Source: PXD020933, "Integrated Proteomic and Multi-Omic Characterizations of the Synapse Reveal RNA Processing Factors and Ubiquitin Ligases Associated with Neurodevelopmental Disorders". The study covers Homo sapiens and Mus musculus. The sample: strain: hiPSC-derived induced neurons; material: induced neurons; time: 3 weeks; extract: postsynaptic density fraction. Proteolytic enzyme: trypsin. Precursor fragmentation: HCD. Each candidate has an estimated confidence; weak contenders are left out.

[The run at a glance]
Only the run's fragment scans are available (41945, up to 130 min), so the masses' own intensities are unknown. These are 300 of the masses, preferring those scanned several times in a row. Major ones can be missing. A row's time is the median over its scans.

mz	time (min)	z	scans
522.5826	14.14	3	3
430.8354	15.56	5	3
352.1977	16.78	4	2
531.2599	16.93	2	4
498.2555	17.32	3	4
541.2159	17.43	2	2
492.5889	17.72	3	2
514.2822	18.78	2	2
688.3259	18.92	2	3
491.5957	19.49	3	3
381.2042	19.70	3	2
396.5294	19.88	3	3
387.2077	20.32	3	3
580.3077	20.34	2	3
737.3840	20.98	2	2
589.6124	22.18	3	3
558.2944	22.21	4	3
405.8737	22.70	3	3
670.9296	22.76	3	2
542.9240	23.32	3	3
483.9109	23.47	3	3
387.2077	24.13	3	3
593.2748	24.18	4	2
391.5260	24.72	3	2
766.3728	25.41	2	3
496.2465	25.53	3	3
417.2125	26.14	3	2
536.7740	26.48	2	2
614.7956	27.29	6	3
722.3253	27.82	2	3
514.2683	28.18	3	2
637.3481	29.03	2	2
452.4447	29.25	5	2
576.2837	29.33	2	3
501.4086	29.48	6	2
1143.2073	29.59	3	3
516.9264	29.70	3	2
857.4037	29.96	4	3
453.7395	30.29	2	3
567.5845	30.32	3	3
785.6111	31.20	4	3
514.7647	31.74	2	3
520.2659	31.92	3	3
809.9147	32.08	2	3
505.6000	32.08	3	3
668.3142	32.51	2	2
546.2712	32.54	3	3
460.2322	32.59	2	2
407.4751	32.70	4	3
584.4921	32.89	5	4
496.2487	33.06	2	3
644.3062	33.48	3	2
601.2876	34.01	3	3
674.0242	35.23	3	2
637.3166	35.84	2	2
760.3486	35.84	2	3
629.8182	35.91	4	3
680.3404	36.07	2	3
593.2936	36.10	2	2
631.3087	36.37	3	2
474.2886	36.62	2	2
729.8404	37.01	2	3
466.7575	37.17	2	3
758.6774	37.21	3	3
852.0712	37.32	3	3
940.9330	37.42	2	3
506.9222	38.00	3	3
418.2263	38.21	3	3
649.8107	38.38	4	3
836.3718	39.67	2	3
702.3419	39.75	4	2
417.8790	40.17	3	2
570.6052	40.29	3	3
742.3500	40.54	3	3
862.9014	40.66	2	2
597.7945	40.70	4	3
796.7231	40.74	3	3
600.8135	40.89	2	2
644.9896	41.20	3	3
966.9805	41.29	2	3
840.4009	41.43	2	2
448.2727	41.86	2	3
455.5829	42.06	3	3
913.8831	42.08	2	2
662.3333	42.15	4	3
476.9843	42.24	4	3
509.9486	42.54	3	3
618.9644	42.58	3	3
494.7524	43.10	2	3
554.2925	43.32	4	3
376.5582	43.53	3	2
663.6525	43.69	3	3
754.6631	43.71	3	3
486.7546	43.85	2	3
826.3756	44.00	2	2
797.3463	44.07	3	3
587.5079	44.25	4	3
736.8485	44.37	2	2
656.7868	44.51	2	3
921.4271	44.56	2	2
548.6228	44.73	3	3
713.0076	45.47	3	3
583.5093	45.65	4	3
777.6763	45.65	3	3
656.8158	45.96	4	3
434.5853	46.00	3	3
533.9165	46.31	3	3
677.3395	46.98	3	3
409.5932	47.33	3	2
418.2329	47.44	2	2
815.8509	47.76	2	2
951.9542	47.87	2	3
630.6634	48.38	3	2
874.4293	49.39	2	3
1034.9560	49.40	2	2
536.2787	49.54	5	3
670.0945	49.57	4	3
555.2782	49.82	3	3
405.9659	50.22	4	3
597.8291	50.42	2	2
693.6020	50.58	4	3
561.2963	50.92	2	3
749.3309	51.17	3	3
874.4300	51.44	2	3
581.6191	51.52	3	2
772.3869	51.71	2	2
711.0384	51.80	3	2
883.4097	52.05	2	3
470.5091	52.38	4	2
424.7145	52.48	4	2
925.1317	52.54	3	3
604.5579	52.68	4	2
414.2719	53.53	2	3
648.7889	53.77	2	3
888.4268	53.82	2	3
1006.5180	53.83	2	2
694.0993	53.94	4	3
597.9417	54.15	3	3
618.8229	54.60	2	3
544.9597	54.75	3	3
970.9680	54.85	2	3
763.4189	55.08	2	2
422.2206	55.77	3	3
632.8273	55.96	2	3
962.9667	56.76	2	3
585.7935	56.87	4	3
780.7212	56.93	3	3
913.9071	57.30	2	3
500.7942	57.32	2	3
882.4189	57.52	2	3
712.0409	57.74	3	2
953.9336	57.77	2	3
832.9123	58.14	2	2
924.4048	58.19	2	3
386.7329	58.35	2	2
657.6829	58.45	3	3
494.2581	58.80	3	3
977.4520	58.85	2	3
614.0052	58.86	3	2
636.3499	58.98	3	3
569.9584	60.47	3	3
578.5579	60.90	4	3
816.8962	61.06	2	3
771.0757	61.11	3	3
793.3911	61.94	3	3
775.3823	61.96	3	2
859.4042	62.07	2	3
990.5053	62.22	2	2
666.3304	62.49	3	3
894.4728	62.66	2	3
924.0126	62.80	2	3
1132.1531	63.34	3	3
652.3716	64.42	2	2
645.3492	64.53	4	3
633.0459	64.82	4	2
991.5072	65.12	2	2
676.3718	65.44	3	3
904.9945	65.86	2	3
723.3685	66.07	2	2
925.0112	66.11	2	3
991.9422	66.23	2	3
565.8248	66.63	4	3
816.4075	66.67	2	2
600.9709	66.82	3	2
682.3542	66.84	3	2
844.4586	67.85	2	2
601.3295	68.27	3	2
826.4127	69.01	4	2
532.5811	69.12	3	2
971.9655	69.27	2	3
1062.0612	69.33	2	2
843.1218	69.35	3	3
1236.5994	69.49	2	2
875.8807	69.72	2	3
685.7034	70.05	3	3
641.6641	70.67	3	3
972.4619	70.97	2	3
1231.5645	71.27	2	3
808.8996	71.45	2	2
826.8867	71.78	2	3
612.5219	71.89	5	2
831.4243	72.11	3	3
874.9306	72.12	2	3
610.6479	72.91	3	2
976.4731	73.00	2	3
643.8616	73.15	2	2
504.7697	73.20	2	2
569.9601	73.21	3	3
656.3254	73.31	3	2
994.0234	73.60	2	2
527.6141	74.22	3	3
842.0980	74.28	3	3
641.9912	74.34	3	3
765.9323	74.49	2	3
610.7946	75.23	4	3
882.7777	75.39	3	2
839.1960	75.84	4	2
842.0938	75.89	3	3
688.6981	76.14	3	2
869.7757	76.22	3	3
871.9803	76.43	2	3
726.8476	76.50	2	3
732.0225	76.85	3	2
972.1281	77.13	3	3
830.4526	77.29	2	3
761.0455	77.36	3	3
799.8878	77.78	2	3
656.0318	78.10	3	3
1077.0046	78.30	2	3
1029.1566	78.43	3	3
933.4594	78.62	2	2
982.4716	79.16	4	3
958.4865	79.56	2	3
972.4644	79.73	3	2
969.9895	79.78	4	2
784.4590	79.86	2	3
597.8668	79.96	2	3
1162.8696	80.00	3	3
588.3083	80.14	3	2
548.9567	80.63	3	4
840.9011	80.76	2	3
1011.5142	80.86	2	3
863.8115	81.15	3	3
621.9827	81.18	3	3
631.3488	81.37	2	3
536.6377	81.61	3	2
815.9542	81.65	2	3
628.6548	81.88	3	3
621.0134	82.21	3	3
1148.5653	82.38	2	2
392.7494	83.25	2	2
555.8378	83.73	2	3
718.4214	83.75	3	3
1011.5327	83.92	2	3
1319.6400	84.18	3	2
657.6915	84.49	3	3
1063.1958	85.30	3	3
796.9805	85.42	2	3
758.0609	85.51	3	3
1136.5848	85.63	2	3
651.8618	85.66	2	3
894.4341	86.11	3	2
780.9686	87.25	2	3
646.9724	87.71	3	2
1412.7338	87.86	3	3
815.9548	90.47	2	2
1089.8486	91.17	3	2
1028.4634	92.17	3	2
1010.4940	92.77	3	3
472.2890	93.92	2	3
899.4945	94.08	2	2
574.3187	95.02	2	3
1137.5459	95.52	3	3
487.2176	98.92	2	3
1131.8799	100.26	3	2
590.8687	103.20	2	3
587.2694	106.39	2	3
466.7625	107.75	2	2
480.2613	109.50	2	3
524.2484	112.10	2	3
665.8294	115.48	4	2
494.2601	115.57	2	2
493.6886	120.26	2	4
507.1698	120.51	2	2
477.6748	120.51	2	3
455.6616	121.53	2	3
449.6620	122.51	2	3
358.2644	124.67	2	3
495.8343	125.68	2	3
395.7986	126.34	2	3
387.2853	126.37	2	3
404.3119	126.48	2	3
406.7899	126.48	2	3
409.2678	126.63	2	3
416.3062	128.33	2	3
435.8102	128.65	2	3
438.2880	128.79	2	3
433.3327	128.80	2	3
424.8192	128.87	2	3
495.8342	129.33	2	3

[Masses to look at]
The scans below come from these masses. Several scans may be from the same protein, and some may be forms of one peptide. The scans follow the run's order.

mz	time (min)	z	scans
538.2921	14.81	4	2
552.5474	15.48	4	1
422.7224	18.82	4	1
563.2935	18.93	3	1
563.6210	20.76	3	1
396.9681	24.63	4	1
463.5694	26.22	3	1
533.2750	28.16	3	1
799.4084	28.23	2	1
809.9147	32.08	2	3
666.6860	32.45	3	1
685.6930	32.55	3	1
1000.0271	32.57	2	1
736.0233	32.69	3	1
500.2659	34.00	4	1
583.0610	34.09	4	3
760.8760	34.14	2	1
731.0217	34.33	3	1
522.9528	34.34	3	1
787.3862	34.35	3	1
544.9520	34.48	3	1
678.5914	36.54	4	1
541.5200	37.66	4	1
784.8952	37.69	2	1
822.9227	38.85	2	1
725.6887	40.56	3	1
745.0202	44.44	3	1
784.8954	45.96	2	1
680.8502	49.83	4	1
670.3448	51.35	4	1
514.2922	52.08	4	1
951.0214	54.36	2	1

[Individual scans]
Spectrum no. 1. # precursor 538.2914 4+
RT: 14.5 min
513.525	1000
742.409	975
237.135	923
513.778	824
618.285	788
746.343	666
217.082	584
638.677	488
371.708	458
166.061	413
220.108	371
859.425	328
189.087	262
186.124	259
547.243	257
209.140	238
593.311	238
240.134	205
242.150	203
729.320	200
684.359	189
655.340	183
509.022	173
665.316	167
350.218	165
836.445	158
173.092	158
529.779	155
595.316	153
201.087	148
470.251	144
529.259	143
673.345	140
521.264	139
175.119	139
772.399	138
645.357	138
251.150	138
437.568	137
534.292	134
Candidate sequences:
#1 VHLEKETKEEGKPLQQEK - probable
Source protein: Neurofilament medium polypeptide (NEFM, P07197)
Assignments: a2 209.140; b2 237.135; b4++ 240.134; b3 350.218; y6++ 371.708; b12+++ 470.251; y17++++ 513.525; y17++++ M+1 513.778; y10++ 593.311; y16+++ 638.677; y5 645.357; y17+++ 684.359; y6 742.409; y13++ 772.399; y14++ 836.445
Likely interfering peptide: SEIQAEQDR, charge 2, m/z 538.26; its peaks: y1 175.119; b2 217.082; b5 529.259; y4 547.243; y5 618.285; y6 746.343; y7 859.425

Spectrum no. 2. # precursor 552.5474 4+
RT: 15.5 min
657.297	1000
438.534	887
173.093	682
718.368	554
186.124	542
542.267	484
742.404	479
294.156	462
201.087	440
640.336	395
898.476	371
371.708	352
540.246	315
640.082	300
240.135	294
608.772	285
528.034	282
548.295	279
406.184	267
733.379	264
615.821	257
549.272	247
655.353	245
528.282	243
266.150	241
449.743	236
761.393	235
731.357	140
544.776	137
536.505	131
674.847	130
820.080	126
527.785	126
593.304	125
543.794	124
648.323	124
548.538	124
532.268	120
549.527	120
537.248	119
Candidate sequences:
#1 VH[Carbamidomethyl]LEKETKEEGKPLQQEK - outside chance
Source protein: Neurofilament medium polypeptide (NEFM, P07197), if the peptide is right
Assignments: b2 294.156; y6++ 371.708; y4 532.268; y10++ 593.304; b12++ 733.379; y6 742.404

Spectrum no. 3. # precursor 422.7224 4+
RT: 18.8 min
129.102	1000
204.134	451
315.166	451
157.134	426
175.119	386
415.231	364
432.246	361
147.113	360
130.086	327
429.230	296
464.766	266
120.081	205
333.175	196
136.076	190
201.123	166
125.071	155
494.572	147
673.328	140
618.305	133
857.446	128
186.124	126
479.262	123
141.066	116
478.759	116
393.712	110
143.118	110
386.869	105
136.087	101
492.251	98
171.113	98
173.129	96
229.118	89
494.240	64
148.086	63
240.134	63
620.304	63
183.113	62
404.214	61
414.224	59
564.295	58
Candidate sequences:
#1 GSRKEDIAVNGEVEGK - secure
Source protein: Neurofilament medium polypeptide (NEFM, P07197)
Assignments: y1-H2O 129.102; y1-NH3 130.086; AV-CO internal 143.118; y1 147.113; AV internal 171.113; y2-H2O 186.124; DI-CO internal 201.123; y2 204.134; DI internal 229.118; y3-H2O 315.166; y3 333.175; b7++ 393.712; b8++ 429.230; y4 432.246; b9++ 478.759; b9++ M+1 479.262; b11++ 564.295; y6 618.305; b12-NH3++ 620.304; b6 673.328; b8 857.446

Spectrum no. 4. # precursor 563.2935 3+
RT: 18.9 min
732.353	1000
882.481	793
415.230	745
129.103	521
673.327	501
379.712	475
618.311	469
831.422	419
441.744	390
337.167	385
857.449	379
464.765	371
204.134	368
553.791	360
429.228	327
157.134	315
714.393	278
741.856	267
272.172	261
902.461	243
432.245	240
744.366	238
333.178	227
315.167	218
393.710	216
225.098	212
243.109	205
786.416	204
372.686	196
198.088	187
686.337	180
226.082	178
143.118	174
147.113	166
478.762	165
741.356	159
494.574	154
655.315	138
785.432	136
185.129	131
Same neutral mass as scan 3, at another charge and at about the same time. The peaks in common include that scan's b8, b8++, b9++, y1, y2, y3, y4 and y6.
Candidate sequences:
#1 GSRKEDIAVNGEVEGK - secure
Source protein: Neurofilament medium polypeptide (NEFM, P07197)
Assignments: y1-H2O 129.103; y1 147.113; IA-CO internal 157.134; IA internal 185.129; y2 204.134; y3-H2O 315.167; y3 333.178; b6++ 337.167; b7++ 393.710; b8++ 429.228; y4 432.245; b9++ 478.762; y6 618.311; b6-H2O 655.315; b6 673.327; y7 732.353; b7 786.416; y8 831.422; b8 857.449; y9 902.461

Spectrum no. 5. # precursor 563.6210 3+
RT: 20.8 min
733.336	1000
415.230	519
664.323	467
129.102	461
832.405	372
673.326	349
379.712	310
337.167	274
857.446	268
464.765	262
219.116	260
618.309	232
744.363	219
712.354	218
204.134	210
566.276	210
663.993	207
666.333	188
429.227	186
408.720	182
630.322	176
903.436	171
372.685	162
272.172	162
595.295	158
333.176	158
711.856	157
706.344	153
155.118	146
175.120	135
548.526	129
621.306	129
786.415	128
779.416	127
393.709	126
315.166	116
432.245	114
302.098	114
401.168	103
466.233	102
Against scan 3, this peptide measures about 0.98 Da heavier. The peaks in common include scan 3's b6, b7++, b8, b8++, y2, y3, y4 and y6.
Candidate sequences:
#1 GSRKEDIAVN[Deamidated]GEVEGK - secure
Source protein: Neurofilament medium polypeptide (NEFM, P07197)
Assignments: y1-H2O 129.102; y2 204.134; N[Deamidated]GE internal 302.098; y3-H2O 315.166; y3 333.176; b6++ 337.167; b7++ 393.709; VN[Deamidated]GE internal 401.168; b8++ 429.227; y4 432.245; y11++ 566.276; y6 618.309; b6 673.326; y7 733.336; b7 786.415; y8 832.405; b8 857.446; y9 903.436

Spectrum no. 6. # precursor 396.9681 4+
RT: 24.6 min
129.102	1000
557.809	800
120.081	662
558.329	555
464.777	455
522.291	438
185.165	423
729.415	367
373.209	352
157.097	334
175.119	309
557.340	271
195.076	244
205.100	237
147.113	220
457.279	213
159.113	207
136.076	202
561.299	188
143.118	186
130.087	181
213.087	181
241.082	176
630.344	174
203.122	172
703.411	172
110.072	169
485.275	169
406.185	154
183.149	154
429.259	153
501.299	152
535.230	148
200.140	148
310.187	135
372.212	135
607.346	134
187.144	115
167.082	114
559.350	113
Candidate sequences:
#1 EELVADAKVEKPEK - secure
Source protein: Neurofilament medium polypeptide (NEFM, P07197)
Assignments: y1-H2O 129.102; y1-NH3 130.087; y1 147.113; b2-H2O 241.082; y8+++ 310.187; y10+++ 372.212; y3 373.209; y7++ 429.259; y8++ 464.777; y4 501.299; y9++ 522.291; y10++ 557.809; y11++ 607.346; y5 630.344; y6 729.415

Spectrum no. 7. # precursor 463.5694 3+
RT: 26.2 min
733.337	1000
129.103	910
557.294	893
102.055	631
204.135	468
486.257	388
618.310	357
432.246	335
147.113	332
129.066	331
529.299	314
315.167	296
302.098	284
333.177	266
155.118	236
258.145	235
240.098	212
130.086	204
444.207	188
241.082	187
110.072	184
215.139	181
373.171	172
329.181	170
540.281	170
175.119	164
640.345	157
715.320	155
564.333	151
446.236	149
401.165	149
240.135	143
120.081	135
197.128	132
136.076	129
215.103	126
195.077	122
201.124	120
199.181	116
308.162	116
Compared with scan 5, the neutral mass is about 300.15 Da lighter. The peaks in common include scan 5's y2, y3, y4, y6 and y7. Moved by the same mass: scan 5's b6 to 373.171 (b3 here), b7 to 486.257 (b4 here), b8 to 557.294 (b5 here).
Candidate sequences:
#1 KEDIAVN[Deamidated]GEVEGK - secure
Source protein: Neurofilament medium polypeptide (NEFM, P07197)
Assignments: E immonium 102.055; y1-H2O 129.103; y1-NH3 130.086; y1 147.113; y2 204.135; VN[Deamidated] internal 215.103; b2-H2O 240.135; b2 258.145; N[Deamidated]GE internal 302.098; y3-H2O 315.167; y3 333.177; b3 373.171; VN[Deamidated]GE internal 401.165; y4 432.246; b4 486.257; a5 529.299; b5 557.294; y6 618.310; y7-H2O 715.320; y7 733.337

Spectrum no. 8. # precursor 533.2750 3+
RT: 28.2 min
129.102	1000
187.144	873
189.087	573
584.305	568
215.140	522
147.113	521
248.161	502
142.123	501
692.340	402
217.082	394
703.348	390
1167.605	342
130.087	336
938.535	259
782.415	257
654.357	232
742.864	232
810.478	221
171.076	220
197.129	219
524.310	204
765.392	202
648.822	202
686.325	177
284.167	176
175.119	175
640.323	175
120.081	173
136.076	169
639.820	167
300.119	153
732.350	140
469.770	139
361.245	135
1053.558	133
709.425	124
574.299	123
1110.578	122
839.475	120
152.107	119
Candidate sequences:
#1 ITSEGGDGATK[Carbamidomethyl]YITK - probable
Source protein: Neurofilament medium polypeptide (NEFM, P07197)
Assignments: y1-H2O 129.102; y1-NH3 130.087; Y immonium 136.076; y1 147.113; TS-H2O internal 171.076; a2 187.144; TS internal 189.087; b2-H2O 197.129; b2 215.140; SE internal 217.082; y2 248.161; y3 361.245; y8++ 469.770; y4 524.310; y11++ 584.305; y12-H2O++ 639.820; y12-H2O++ M+1 640.323; y12++ 648.822; y13++ 692.340; y5 709.425; y14++ 742.864; y6 810.478; y8 938.535; y9 1053.558; y10 1110.578; y11 1167.605

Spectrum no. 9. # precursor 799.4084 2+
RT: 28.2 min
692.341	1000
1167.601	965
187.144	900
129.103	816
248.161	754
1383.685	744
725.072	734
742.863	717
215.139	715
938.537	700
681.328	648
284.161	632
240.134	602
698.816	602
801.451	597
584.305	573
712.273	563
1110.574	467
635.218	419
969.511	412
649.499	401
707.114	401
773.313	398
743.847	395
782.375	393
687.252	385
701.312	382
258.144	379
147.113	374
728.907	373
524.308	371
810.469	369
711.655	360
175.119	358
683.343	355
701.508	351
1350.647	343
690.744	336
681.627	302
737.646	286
Same neutral mass as scan 8, at another charge and at about the same time. Shared peaks include that scan's y4, y6, y8, y10, y11, y11++, y13++ and y14++.
Candidate sequences:
#1 ITSEGGDGATK[Carbamidomethyl]YITK - favoured
Source protein: Neurofilament medium polypeptide (NEFM, P07197), if the peptide is right
Assignments: y1-H2O 129.103; y1 147.113; a2 187.144; b2 215.139; y2 248.161; b3-H2O 284.161; y4 524.308; y11++ 584.305; y13-H2O++ 683.343; y13++ 692.341; y14++ 742.863; y6 810.469; y8 938.537; y10 1110.574; y11 1167.601; b13 1350.647; y13 1383.685

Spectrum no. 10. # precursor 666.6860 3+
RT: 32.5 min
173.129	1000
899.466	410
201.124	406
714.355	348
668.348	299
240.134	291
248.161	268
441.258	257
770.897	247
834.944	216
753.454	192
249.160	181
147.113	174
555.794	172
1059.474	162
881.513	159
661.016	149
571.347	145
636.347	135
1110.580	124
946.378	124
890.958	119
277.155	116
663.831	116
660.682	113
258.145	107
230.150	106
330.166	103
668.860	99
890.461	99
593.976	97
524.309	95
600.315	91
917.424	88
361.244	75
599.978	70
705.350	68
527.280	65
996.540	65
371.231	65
Relative to scan 8, this peptide measures about 400.23 Da heavier. The peaks in common include scan 8's y1, y2, y3 and y4.
Candidate sequences:
#1 TVEKITSEGGDGATKYITK - secure
Source protein: Neurofilament medium polypeptide (NEFM, P07197)
Assignments: y1 147.113; a2 173.129; b2 201.124; y2-H2O 230.150; EK-H2O internal 240.134; y2 248.161; YI-CO internal 249.160; EK internal 258.145; YI internal 277.155; b3 330.166; y3 361.244; EKI internal 371.231; y8++ 441.258; y4 524.309; y10++ 527.280; y11++ 555.794; b5 571.347; y17+++ 599.978; y17+++ M+1 600.315; prec-H2O+++ 660.682; prec-NH3+++ 661.016; y13++ 663.831; y14-H2O++ 705.350; y14++ 714.355; y6 753.454; y15++ 770.897; y16++ 834.944; y8 881.513; y17-H2O++ 890.461; y17-NH3++ 890.958; y17++ 899.466; y9 996.540; y11 1110.580

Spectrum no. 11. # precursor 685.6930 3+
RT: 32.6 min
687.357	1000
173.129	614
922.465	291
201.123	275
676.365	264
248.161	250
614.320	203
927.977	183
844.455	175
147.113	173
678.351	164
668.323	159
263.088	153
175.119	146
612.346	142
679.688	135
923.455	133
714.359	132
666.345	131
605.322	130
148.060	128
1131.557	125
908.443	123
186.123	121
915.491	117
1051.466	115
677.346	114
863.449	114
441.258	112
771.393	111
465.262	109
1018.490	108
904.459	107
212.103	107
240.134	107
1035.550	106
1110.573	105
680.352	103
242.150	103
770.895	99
Candidate sequences:
#1 TVEK[Carbamidomethyl]ITSEGGDGATKYITK - uncertain
Source protein: Neurofilament medium polypeptide (NEFM, P07197), if the peptide is right
Assignments: y1 147.113; a2 173.129; b2 201.123; y2 248.161; y8++ 441.258; prec-H2O+++ 679.688; y14++ 714.359; y15++ 770.895; y15++ M+1 771.393; y16++ 863.449; b17++ 904.459; y17++ 927.977; y10-H2O 1035.550; y11 1110.573

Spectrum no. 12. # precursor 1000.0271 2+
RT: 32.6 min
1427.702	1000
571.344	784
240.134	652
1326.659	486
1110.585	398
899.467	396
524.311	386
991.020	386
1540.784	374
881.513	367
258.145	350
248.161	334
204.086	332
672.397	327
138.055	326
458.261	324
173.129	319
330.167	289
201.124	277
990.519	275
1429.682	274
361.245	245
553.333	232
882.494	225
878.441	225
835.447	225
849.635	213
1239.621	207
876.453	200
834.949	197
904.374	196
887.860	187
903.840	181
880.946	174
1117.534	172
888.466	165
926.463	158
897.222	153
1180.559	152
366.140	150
Candidate sequences:
#1 TVEKITSEGGDGATKYITK isolated at M+1 - secure
Source protein: Neurofilament medium polypeptide (NEFM, P07197)
Assignments: a2 173.129; b2 201.124; EK-H2O internal 240.134; y2 248.161; EK internal 258.145; b3 330.167; y3 361.245; b4 458.261; y4 524.311; b5-H2O 553.333; b5 571.344; b6 672.397; y16++ 834.949; y16++ M+1 835.447; y8 881.513; b8 888.466; y17++ 899.467; b18++ 926.463; prec-H2O++ 990.519; prec-NH3++ 991.020; y11 1110.585; b11 1117.534; y12 1239.621; y13 1326.659; y14 1427.702; y15 1540.784

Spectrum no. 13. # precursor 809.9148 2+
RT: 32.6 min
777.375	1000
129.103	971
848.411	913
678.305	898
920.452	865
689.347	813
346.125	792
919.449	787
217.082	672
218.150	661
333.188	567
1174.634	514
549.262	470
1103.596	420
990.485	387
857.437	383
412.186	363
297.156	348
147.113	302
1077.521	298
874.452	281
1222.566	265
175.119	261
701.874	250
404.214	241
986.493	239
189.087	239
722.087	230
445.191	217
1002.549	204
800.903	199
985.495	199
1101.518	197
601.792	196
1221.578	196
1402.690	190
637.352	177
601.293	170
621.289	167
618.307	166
Candidate sequences:
#1 SEEVATKEELVADAK - secure
Source protein: Neurofilament medium polypeptide (NEFM, P07197)
Assignments: y1-H2O 129.103; y1 147.113; a2 189.087; b2 217.082; y2 218.150; b3 346.125; y4 404.214; b4 445.191; y12++ 637.352; y13++ 701.874; prec-H2O++ 800.903; y8 874.452; y9 1002.549; y10 1103.596; y11 1174.634

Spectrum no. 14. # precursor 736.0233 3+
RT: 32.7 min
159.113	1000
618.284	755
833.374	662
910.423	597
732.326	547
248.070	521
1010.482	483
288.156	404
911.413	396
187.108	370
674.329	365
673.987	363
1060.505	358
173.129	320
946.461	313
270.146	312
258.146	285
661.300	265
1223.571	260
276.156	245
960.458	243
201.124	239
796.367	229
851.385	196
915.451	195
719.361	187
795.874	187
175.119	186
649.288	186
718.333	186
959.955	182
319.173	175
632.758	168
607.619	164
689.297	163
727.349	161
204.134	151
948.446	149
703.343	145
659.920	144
Candidate sequences:
#1 SVTVTQKVEEH[Carbamidomethyl]EETFEEK - outside chance
#2 SVTVTQK[Carbamidomethyl]VEEHEETFEEK - outside chance
The site of the modification is ambiguous.
Source protein: Neurofilament medium polypeptide (NEFM, P07197), if the peptide is right
Assignments for the leading candidate: a2 159.113; b2 187.108; y2-H2O 258.146; b3-H2O 270.146; y2 276.156; b3 288.156; y16+++ 673.987; y12++ 795.874; y13-NH3++ 851.385; y14++ 910.423; y15++ 959.955; y15++ M+1 960.458; y16++ 1010.482

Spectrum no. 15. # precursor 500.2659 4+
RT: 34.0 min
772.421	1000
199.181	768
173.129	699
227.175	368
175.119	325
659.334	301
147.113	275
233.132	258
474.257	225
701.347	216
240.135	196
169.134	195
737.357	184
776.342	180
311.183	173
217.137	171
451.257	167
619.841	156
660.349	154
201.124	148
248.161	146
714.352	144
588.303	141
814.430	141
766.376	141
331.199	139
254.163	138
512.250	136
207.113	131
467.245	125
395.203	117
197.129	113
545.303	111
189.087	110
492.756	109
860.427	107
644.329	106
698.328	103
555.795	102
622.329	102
Same neutral mass as scan 10, at another charge, but 2 min later. The peaks in common include scan 10's b2, y1, y2, y11++ and y14++.
Candidate sequences:
#1 TVEKITSEGGDGATKYITK - probable
Source protein: Neurofilament medium polypeptide (NEFM, P07197)
Assignments: y1 147.113; a2 173.129; b2 201.124; y2 248.161; b10-H2O++ 492.756; y11++ 555.795; y14++ 714.352
Likely interfering peptide: IIIANPETK, charge 2, m/z 499.80; its peaks: b2 227.175; y4 474.257; y5 588.303; y6 659.334; y7 772.421

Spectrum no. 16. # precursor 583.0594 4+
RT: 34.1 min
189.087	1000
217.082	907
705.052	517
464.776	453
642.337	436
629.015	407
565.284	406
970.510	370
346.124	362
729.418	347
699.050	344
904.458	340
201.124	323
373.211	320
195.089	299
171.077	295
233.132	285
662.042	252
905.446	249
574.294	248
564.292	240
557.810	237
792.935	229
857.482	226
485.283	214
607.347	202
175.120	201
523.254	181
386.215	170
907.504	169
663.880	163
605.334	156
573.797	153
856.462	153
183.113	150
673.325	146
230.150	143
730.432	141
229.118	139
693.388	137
Against scan 6, this peptide measures about 744.37 Da heavier. The peaks in common include scan 6's y3, y6, y8++, y10++ and y11++.
Candidate sequences:
#1 SEEVATKEELVADAKVEKPEK - secure
Source protein: Neurofilament medium polypeptide (NEFM, P07197)
Assignments: a2 189.087; EV-CO internal 201.124; b2 217.082; EV internal 229.118; TK internal 230.150; b3 346.124; y3 373.211; y8++ 464.776; y10++ 557.810; y16+++ 605.334; y11++ 607.347; y17+++ 629.015; y18+++ 662.042; y12++ 663.880; y19+++ 705.052; y6 729.418; y14++ 792.935; y16++ 907.504; b18-NH3++ 970.510

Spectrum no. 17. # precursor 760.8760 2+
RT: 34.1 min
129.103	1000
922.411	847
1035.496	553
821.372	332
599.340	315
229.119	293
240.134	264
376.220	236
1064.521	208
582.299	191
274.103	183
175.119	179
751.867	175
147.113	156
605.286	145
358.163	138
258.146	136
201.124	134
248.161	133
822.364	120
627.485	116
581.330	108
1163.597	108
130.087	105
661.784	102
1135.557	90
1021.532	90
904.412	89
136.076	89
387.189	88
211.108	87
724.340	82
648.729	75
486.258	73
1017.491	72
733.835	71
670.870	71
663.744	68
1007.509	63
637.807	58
Candidate sequences:
#1 [Formyl]-TVEKITSEGGDGATK - probable
Source protein: Neurofilament medium polypeptide (NEFM, P07197)
Assignments: y1-H2O 129.103; y1-NH3 130.087; y1 147.113; a2 201.124; b2-H2O 211.108; b2 229.119; EK-H2O internal 240.134; y2 248.161; EK internal 258.146; SEG internal 274.103; b3 358.163; y4 376.220; b4 486.258; b5-H2O 581.330; y12++ 582.299; b5 599.340; y7 605.286; y13-H2O++ 637.807; prec-H2O++ 751.867; y9 821.372; y10-H2O 904.412; y10 922.411; y11-H2O 1017.491; y11 1035.496; y12 1163.597

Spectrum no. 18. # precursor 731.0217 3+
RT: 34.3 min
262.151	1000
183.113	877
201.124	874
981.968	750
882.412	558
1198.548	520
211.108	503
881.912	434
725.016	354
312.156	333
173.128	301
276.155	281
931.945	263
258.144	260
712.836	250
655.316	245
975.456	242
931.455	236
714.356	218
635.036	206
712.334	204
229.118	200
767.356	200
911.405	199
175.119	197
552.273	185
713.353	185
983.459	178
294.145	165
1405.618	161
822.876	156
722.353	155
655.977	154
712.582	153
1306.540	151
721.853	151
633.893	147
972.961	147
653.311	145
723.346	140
Candidate sequences:
#1 [Acetyl]-SVTVTQKVEEHEETFEEK - probable
Source protein: Neurofilament medium polypeptide (NEFM, P07197)
Assignments: a2 201.124; b2-H2O 211.108; b2 229.118; y2-H2O 258.144; y2 276.155; b3-H2O 312.156; y4 552.273; y5 653.311; prec-H2O+++ 725.016; y12++ 767.356; y13-NH3++ 822.876; y14++ 881.912; y14++ M+1 882.412; y7 911.405; y15++ 931.455; y16-H2O++ 972.961; y16++ 981.968; y10 1306.540; y11 1405.618

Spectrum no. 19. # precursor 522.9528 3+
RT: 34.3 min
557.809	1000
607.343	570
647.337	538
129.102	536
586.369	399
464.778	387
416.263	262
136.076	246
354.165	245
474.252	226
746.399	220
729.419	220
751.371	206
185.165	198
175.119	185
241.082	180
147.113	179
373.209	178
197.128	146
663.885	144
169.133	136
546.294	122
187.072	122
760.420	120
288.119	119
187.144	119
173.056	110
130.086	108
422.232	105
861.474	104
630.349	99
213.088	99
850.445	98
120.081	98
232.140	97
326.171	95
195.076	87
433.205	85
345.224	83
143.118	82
Candidate sequences:
#1 EE[Dehydrated]LVADAKVEKPEK - uncertain
#2 E[Dehydrated]ELVADAKVEKPEK - uncertain
The site of the modification is ambiguous.
Source protein: Neurofilament medium polypeptide (NEFM, P07197)
Assignments for the leading candidate: y1-H2O 129.102; y1-NH3 130.086; y1 147.113; AD internal 187.072; a2 213.088; b2 241.082; a3 326.171; b3 354.165; y3 373.209; y8++ 464.778; y10++ 557.809; y11++ 607.343; y5 630.349; y12++ 663.885; y6 729.419

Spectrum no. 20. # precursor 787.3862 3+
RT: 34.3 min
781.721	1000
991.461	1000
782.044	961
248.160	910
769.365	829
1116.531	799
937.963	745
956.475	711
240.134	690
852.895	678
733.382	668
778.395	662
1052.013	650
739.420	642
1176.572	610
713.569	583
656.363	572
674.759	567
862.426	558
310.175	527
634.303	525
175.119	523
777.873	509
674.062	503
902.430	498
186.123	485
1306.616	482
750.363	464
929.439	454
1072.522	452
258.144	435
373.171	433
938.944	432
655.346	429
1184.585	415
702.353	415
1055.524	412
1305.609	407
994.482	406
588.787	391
Candidate sequences:
#1 KEDIAVNGEVEGKEEVEQETK - secure
Source protein: Neurofilament medium polypeptide (NEFM, P07197)
Assignments: GK internal 186.123; b2-H2O 240.134; y2 248.160; b2 258.144; b3 373.171; y10++ 588.787; y5 634.303; b6 656.363; y6 733.382; prec-NH3+++ 781.721; y15++ 852.895; y7 862.426; y16++ 902.430; y17-NH3++ 929.439; y17++ 937.963; b9 956.475; y8 991.461; y18++ 994.482; y19++ 1052.013; b10 1055.524; y20++ 1116.531; y10 1176.572; b11 1184.585; y11 1305.609; y11 M+1 1306.616

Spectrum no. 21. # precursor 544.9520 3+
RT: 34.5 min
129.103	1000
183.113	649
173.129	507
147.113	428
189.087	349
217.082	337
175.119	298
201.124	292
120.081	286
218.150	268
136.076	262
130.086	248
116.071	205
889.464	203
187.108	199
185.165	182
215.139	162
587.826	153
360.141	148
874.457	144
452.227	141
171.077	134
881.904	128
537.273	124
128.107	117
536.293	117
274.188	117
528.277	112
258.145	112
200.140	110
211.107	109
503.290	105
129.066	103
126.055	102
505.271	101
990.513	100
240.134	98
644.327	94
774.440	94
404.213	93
Relative to scan 13, this peptide measures about 14.02 Da heavier. Shared peaks include that scan's b2, y1, y2, y4 and y8. Shifted by that mass: that scan's b3 to 360.141.
Candidate sequences:
#1 SEE[Methyl]VATKEELVADAK - probable
Source protein: Neurofilament medium polypeptide (NEFM, P07197)
Assignments: y1-H2O 129.103; y1-NH3 130.086; y1 147.113; a2 189.087; y2-H2O 200.140; y2-NH3 201.124; b2 217.082; y2 218.150; b3 360.141; y4 404.213; y5 503.290; y11++ 587.826; y8 874.457

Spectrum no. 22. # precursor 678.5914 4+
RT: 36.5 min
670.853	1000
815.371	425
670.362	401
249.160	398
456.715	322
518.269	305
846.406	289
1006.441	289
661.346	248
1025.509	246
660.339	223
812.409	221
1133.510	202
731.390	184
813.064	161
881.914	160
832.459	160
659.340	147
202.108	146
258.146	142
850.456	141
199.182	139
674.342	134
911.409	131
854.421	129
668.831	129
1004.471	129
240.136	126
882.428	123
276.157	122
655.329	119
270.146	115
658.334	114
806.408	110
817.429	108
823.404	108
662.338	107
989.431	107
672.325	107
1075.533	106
Candidate sequences:
#1 YITK[Carbamidomethyl]SVTVTQKVEEHEETFEEK - outside chance
#2 [Carbamidomethyl]-YITKSVTVTQKVEEHEETFEEK - outside chance
The site of the modification is ambiguous.
Source protein: Neurofilament medium polypeptide (NEFM, P07197), if the peptide is right
Assignments for the leading candidate: a2 249.160; y2-H2O 258.146; y2 276.157; prec-NH3++++ 674.342; y20+++ 812.409; b14++ 832.459; y14++ 881.914; y7 911.409

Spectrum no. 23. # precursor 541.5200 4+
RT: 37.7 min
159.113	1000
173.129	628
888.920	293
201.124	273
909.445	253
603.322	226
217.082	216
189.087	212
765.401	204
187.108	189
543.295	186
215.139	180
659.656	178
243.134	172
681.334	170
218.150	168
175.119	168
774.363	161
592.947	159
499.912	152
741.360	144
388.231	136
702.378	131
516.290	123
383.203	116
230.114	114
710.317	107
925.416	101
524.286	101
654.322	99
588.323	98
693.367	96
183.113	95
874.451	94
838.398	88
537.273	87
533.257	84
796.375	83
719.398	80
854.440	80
Candidate sequences:
#1 SVTVTQKVEEHEE[Methyl]TFEEK - outside chance
#2 SVTVTQKVEEHEETFEE[Methyl]K - outside chance
#3 SVTVTQKVEEHEETFE[Methyl]EK - outside chance
The site of the modification is ambiguous.
Source protein: Neurofilament medium polypeptide (NEFM, P07197), if the peptide is right
Assignments for the leading candidate: a2 159.113; b2 187.108; y14+++ 592.947; y16+++ 659.656; y11++ 710.317; y12++ 774.363; y6 796.375; y13++ 838.398; y14++ 888.920; y7 925.416

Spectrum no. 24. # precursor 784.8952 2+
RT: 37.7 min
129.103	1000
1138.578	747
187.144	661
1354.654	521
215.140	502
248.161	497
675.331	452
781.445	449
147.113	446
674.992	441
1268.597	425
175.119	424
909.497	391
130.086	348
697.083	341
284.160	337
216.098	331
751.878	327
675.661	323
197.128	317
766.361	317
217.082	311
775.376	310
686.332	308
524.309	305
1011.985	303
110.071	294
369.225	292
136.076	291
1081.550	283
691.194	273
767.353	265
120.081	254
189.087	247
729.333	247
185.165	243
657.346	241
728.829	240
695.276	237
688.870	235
Relative to scan 8, this peptide measures about 29.03 Da lighter. The peaks in common include that scan's b2, y1, y2 and y4. Moved by the same mass: that scan's y6 to 781.445, y8 to 909.497, y10 to 1081.550, y11 to 1138.578.
Candidate sequences:
#1 ITSEGGDGATK[Formyl]YITK - favoured
#2 ITSEGGDGAT[Formyl]KYITK - outside chance
The site of the modification is ambiguous.
Source protein: Neurofilament medium polypeptide (NEFM, P07197)
Assignments for the leading candidate: y1-H2O 129.103; y1-NH3 130.086; Y immonium 136.076; y1 147.113; a2 187.144; TS internal 189.087; b2-H2O 197.128; b2 215.140; SE internal 217.082; y2 248.161; b3-H2O 284.160; y4 524.309; y6 781.445; y8 909.497; y10 1081.550; y11 1138.578; y13 1354.654

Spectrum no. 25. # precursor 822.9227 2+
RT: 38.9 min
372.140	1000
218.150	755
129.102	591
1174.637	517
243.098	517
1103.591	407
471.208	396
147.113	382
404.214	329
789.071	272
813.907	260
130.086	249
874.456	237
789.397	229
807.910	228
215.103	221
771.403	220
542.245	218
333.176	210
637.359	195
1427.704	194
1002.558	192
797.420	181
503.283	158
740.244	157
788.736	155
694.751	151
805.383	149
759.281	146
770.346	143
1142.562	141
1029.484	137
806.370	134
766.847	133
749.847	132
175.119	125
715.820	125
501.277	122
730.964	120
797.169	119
Compared with scan 13, this peptide measures about 26.02 Da heavier. The peaks in common include scan 13's y1, y2, y4, y8, y9, y10, y11 and y12++. Moved by the same mass: scan 13's b2 to 243.098, b3 to 372.140, b4 to 471.208.
Candidate sequences:
#1 [Delta:H(2)C(2)]-SEEVATKEELVADAK - probable
Source protein: Neurofilament medium polypeptide (NEFM, P07197)
Assignments: y1-H2O 129.102; y1-NH3 130.086; y1 147.113; a2 215.103; y2 218.150; b2 243.098; y3 333.176; b3 372.140; y4 404.214; b4 471.208; y5 503.283; b5 542.245; y12++ 637.359; b7 771.403; prec-H2O++ 813.907; y8 874.456; y9 1002.558; b9 1029.484; y10 1103.591; b10 1142.562; y11 1174.637; b13 1427.704

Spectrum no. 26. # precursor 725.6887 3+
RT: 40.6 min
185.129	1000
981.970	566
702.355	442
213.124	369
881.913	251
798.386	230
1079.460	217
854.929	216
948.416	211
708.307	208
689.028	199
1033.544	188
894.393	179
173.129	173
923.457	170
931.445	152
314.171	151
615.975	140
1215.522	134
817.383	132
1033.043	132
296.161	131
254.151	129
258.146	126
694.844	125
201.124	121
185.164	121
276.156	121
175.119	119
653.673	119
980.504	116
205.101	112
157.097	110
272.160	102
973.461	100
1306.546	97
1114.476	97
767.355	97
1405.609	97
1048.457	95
Candidate sequences:
#1 [Delta:H(2)C(2)]-SVTVTQKVEEHEETFEEK - outside chance
Source protein: Neurofilament medium polypeptide (NEFM, P07197), if the peptide is right
Assignments: VT-CO internal 173.129; a2 185.129; VT internal 201.124; b2 213.124; y2-H2O 258.146; y2 276.156; b3-H2O 296.161; b3 314.171; y12++ 767.355; y14++ 881.913; y15++ 931.445; y16-NH3++ 973.461; y16++ 981.970; y8 1048.457; y10 1306.546; y11 1405.609

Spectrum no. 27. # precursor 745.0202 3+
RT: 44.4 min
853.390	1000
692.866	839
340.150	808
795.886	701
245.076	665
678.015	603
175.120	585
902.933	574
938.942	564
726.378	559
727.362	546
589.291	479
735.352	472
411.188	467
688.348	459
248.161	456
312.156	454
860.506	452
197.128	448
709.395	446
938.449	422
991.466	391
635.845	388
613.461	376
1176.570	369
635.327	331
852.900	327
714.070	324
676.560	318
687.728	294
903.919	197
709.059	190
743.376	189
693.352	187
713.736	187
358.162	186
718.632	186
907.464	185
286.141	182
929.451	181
Relative to scan 20, this peptide measures about 127.10 Da lighter. Shared peaks include scan 20's y2, y8 and y10.
Candidate sequences:
#1 EDIAVN[Deamidated]GEVEGKEEVEQETK - probable
Source protein: Neurofilament medium polypeptide (NEFM, P07197)
Assignments: b2 245.076; y2 248.161; AVN[Deamidated] internal 286.141; b3-H2O 340.150; b3 358.162; b4-H2O 411.188; y14++ 795.886; y15++ 853.390; y16++ 902.933; y17-H2O++ 929.451; y17++ 938.449; y8 991.466; y10 1176.570

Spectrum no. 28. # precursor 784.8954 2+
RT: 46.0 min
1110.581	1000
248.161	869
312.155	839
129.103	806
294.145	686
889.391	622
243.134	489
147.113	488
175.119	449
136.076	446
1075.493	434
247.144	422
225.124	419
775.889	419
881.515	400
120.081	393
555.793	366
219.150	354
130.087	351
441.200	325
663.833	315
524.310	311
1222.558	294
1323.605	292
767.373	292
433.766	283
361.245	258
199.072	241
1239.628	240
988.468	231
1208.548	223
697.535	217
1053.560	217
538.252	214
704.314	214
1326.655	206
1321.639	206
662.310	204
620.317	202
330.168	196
Against scan 8, the neutral mass is about 29.03 Da lighter. The peaks in common include scan 8's y1, y2, y3 and y4.
Candidate sequences:
#1 [Formyl]-ITSEGGDGATKYITK - probable
Source protein: Neurofilament medium polypeptide (NEFM, P07197)
Assignments: y1-H2O 129.103; y1-NH3 130.087; Y immonium 136.076; y1 147.113; b2-H2O 225.124; b2 243.134; y2 248.161; b3-H2O 312.155; b3 330.168; y3 361.245; b4-H2O 441.200; y4 524.310; y11++ 555.793; y12++ 620.317; y13++ 663.833; prec-H2O++ 775.889; y8 881.515; y10 1053.560; y11 1110.581; b12 1208.548; y12 1239.628; b13 1321.639; y13 1326.655

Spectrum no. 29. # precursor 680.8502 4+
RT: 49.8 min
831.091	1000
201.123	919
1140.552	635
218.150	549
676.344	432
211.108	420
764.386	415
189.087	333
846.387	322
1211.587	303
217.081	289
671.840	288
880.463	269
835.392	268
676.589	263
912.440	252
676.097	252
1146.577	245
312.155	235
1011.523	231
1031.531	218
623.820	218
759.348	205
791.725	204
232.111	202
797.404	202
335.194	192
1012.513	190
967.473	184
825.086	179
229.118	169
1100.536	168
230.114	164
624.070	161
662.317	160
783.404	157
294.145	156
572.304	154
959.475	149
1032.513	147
Candidate sequences: none found

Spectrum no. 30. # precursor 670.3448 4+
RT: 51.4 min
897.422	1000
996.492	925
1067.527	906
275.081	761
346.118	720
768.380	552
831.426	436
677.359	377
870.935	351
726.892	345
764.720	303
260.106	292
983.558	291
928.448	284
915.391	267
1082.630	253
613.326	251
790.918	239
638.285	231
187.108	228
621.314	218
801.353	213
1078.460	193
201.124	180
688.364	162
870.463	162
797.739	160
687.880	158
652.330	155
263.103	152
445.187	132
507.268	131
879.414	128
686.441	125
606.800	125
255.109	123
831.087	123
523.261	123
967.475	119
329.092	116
Candidate sequences: unknown

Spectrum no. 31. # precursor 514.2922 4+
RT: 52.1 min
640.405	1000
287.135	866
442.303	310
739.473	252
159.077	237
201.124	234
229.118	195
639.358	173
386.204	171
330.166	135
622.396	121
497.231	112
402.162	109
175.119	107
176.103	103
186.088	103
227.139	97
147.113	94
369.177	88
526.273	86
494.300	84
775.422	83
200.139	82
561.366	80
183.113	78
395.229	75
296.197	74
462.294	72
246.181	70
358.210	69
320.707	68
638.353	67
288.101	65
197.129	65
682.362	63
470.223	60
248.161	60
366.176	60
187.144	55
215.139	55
Candidate sequences: none found

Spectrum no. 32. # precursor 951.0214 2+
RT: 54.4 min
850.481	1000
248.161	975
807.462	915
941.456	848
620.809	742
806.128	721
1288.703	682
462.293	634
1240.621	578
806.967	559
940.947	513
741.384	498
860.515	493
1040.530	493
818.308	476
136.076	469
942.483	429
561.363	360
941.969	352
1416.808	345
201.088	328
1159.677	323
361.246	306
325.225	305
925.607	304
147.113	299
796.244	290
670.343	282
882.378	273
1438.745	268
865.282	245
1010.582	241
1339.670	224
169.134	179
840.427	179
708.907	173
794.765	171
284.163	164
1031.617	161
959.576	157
Candidate sequences:
#1 AESPVKEEAVAEVVTITK isolated at M+1 - secure
Source protein: Neurofilament medium polypeptide (NEFM, P07197)
Assignments: y1 147.113; b2 201.088; y2 248.161; SPV internal 284.163; PVK internal 325.225; y3 361.246; y4 462.293; y5 561.363; b12++ 620.809; b13++ 670.343; y13++ 708.907; b7 741.384; y15++ 806.967; y15++ M+1 807.462; y16++ 850.481; y8 860.515; b9 941.456; y9 959.576; b10 1040.530; y11 1159.677; b12 1240.621; y12 1288.703; b13 1339.670; y13 1416.808; b14 1438.745

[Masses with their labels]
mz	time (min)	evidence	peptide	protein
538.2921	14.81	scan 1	VHLEKETKEEGKPLQQEK	NEFM
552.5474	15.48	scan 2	VH[Carbamidomethyl]LEKETKEEGKPLQQEK (only a guess)	NEFM, if the peptide is right
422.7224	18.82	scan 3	GSRKEDIAVNGEVEGK	NEFM
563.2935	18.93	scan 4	GSRKEDIAVNGEVEGK	NEFM
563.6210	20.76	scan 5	GSRKEDIAVN[Deamidated]GEVEGK	NEFM
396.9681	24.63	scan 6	EELVADAKVEKPEK	NEFM
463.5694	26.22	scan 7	KEDIAVN[Deamidated]GEVEGK	NEFM
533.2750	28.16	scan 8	ITSEGGDGATK[Carbamidomethyl]YITK	NEFM
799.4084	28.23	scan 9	ITSEGGDGATK[Carbamidomethyl]YITK (uncertain)	NEFM, if the peptide is right
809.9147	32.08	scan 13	SEEVATKEELVADAK	NEFM
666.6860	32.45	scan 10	TVEKITSEGGDGATKYITK	NEFM
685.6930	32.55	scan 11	TVEK[Carbamidomethyl]ITSEGGDGATKYITK (only a guess)	NEFM, if the peptide is right
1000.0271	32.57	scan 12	TVEKITSEGGDGATKYITK isolated at M+1	NEFM
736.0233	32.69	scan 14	SVTVTQKVEEH[Carbamidomethyl]EETFEEK (only a guess)	NEFM, if the peptide is right
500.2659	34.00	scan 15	TVEKITSEGGDGATKYITK	NEFM
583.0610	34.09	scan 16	SEEVATKEELVADAKVEKPEK	NEFM
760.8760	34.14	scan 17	[Formyl]-TVEKITSEGGDGATK	NEFM
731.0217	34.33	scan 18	[Acetyl]-SVTVTQKVEEHEETFEEK	NEFM
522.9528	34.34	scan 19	EE[Dehydrated]LVADAKVEKPEK (site uncertain)	NEFM
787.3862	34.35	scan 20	KEDIAVNGEVEGKEEVEQETK	NEFM
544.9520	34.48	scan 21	SEE[Methyl]VATKEELVADAK	NEFM
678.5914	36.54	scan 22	YITK[Carbamidomethyl]SVTVTQKVEEHEETFEEK (only a guess)	NEFM, if the peptide is right
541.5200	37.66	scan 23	SVTVTQKVEEHEE[Methyl]TFEEK (only a guess)	NEFM, if the peptide is right
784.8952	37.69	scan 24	ITSEGGDGATK[Formyl]YITK (site uncertain)	NEFM
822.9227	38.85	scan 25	[Delta:H(2)C(2)]-SEEVATKEELVADAK	NEFM
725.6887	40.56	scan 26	[Delta:H(2)C(2)]-SVTVTQKVEEHEETFEEK (only a guess)	NEFM, if the peptide is right
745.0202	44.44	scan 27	EDIAVN[Deamidated]GEVEGKEEVEQETK	NEFM
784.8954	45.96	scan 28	[Formyl]-ITSEGGDGATKYITK	NEFM
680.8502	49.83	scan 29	unknown	-
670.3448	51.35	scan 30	unknown	-
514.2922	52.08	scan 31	unknown	-
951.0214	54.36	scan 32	AESPVKEEAVAEVVTITK isolated at M+1	NEFM

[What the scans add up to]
- Scans 1, 3, 4, 5, 6, 7, 8, 10, 12, 13, 15, 16, 17, 18, 19, 20, 21, 24, 25, 27, 28 and 32: 13 peptides of Neurofilament medium polypeptide (NEFM, P07197). These scans cover residues 592-612, 734-751, 755-772, 794-817 and 857-893 of its 916 residues. Scans 2, 9, 11, 14, 22, 23 and 26 may belong here too.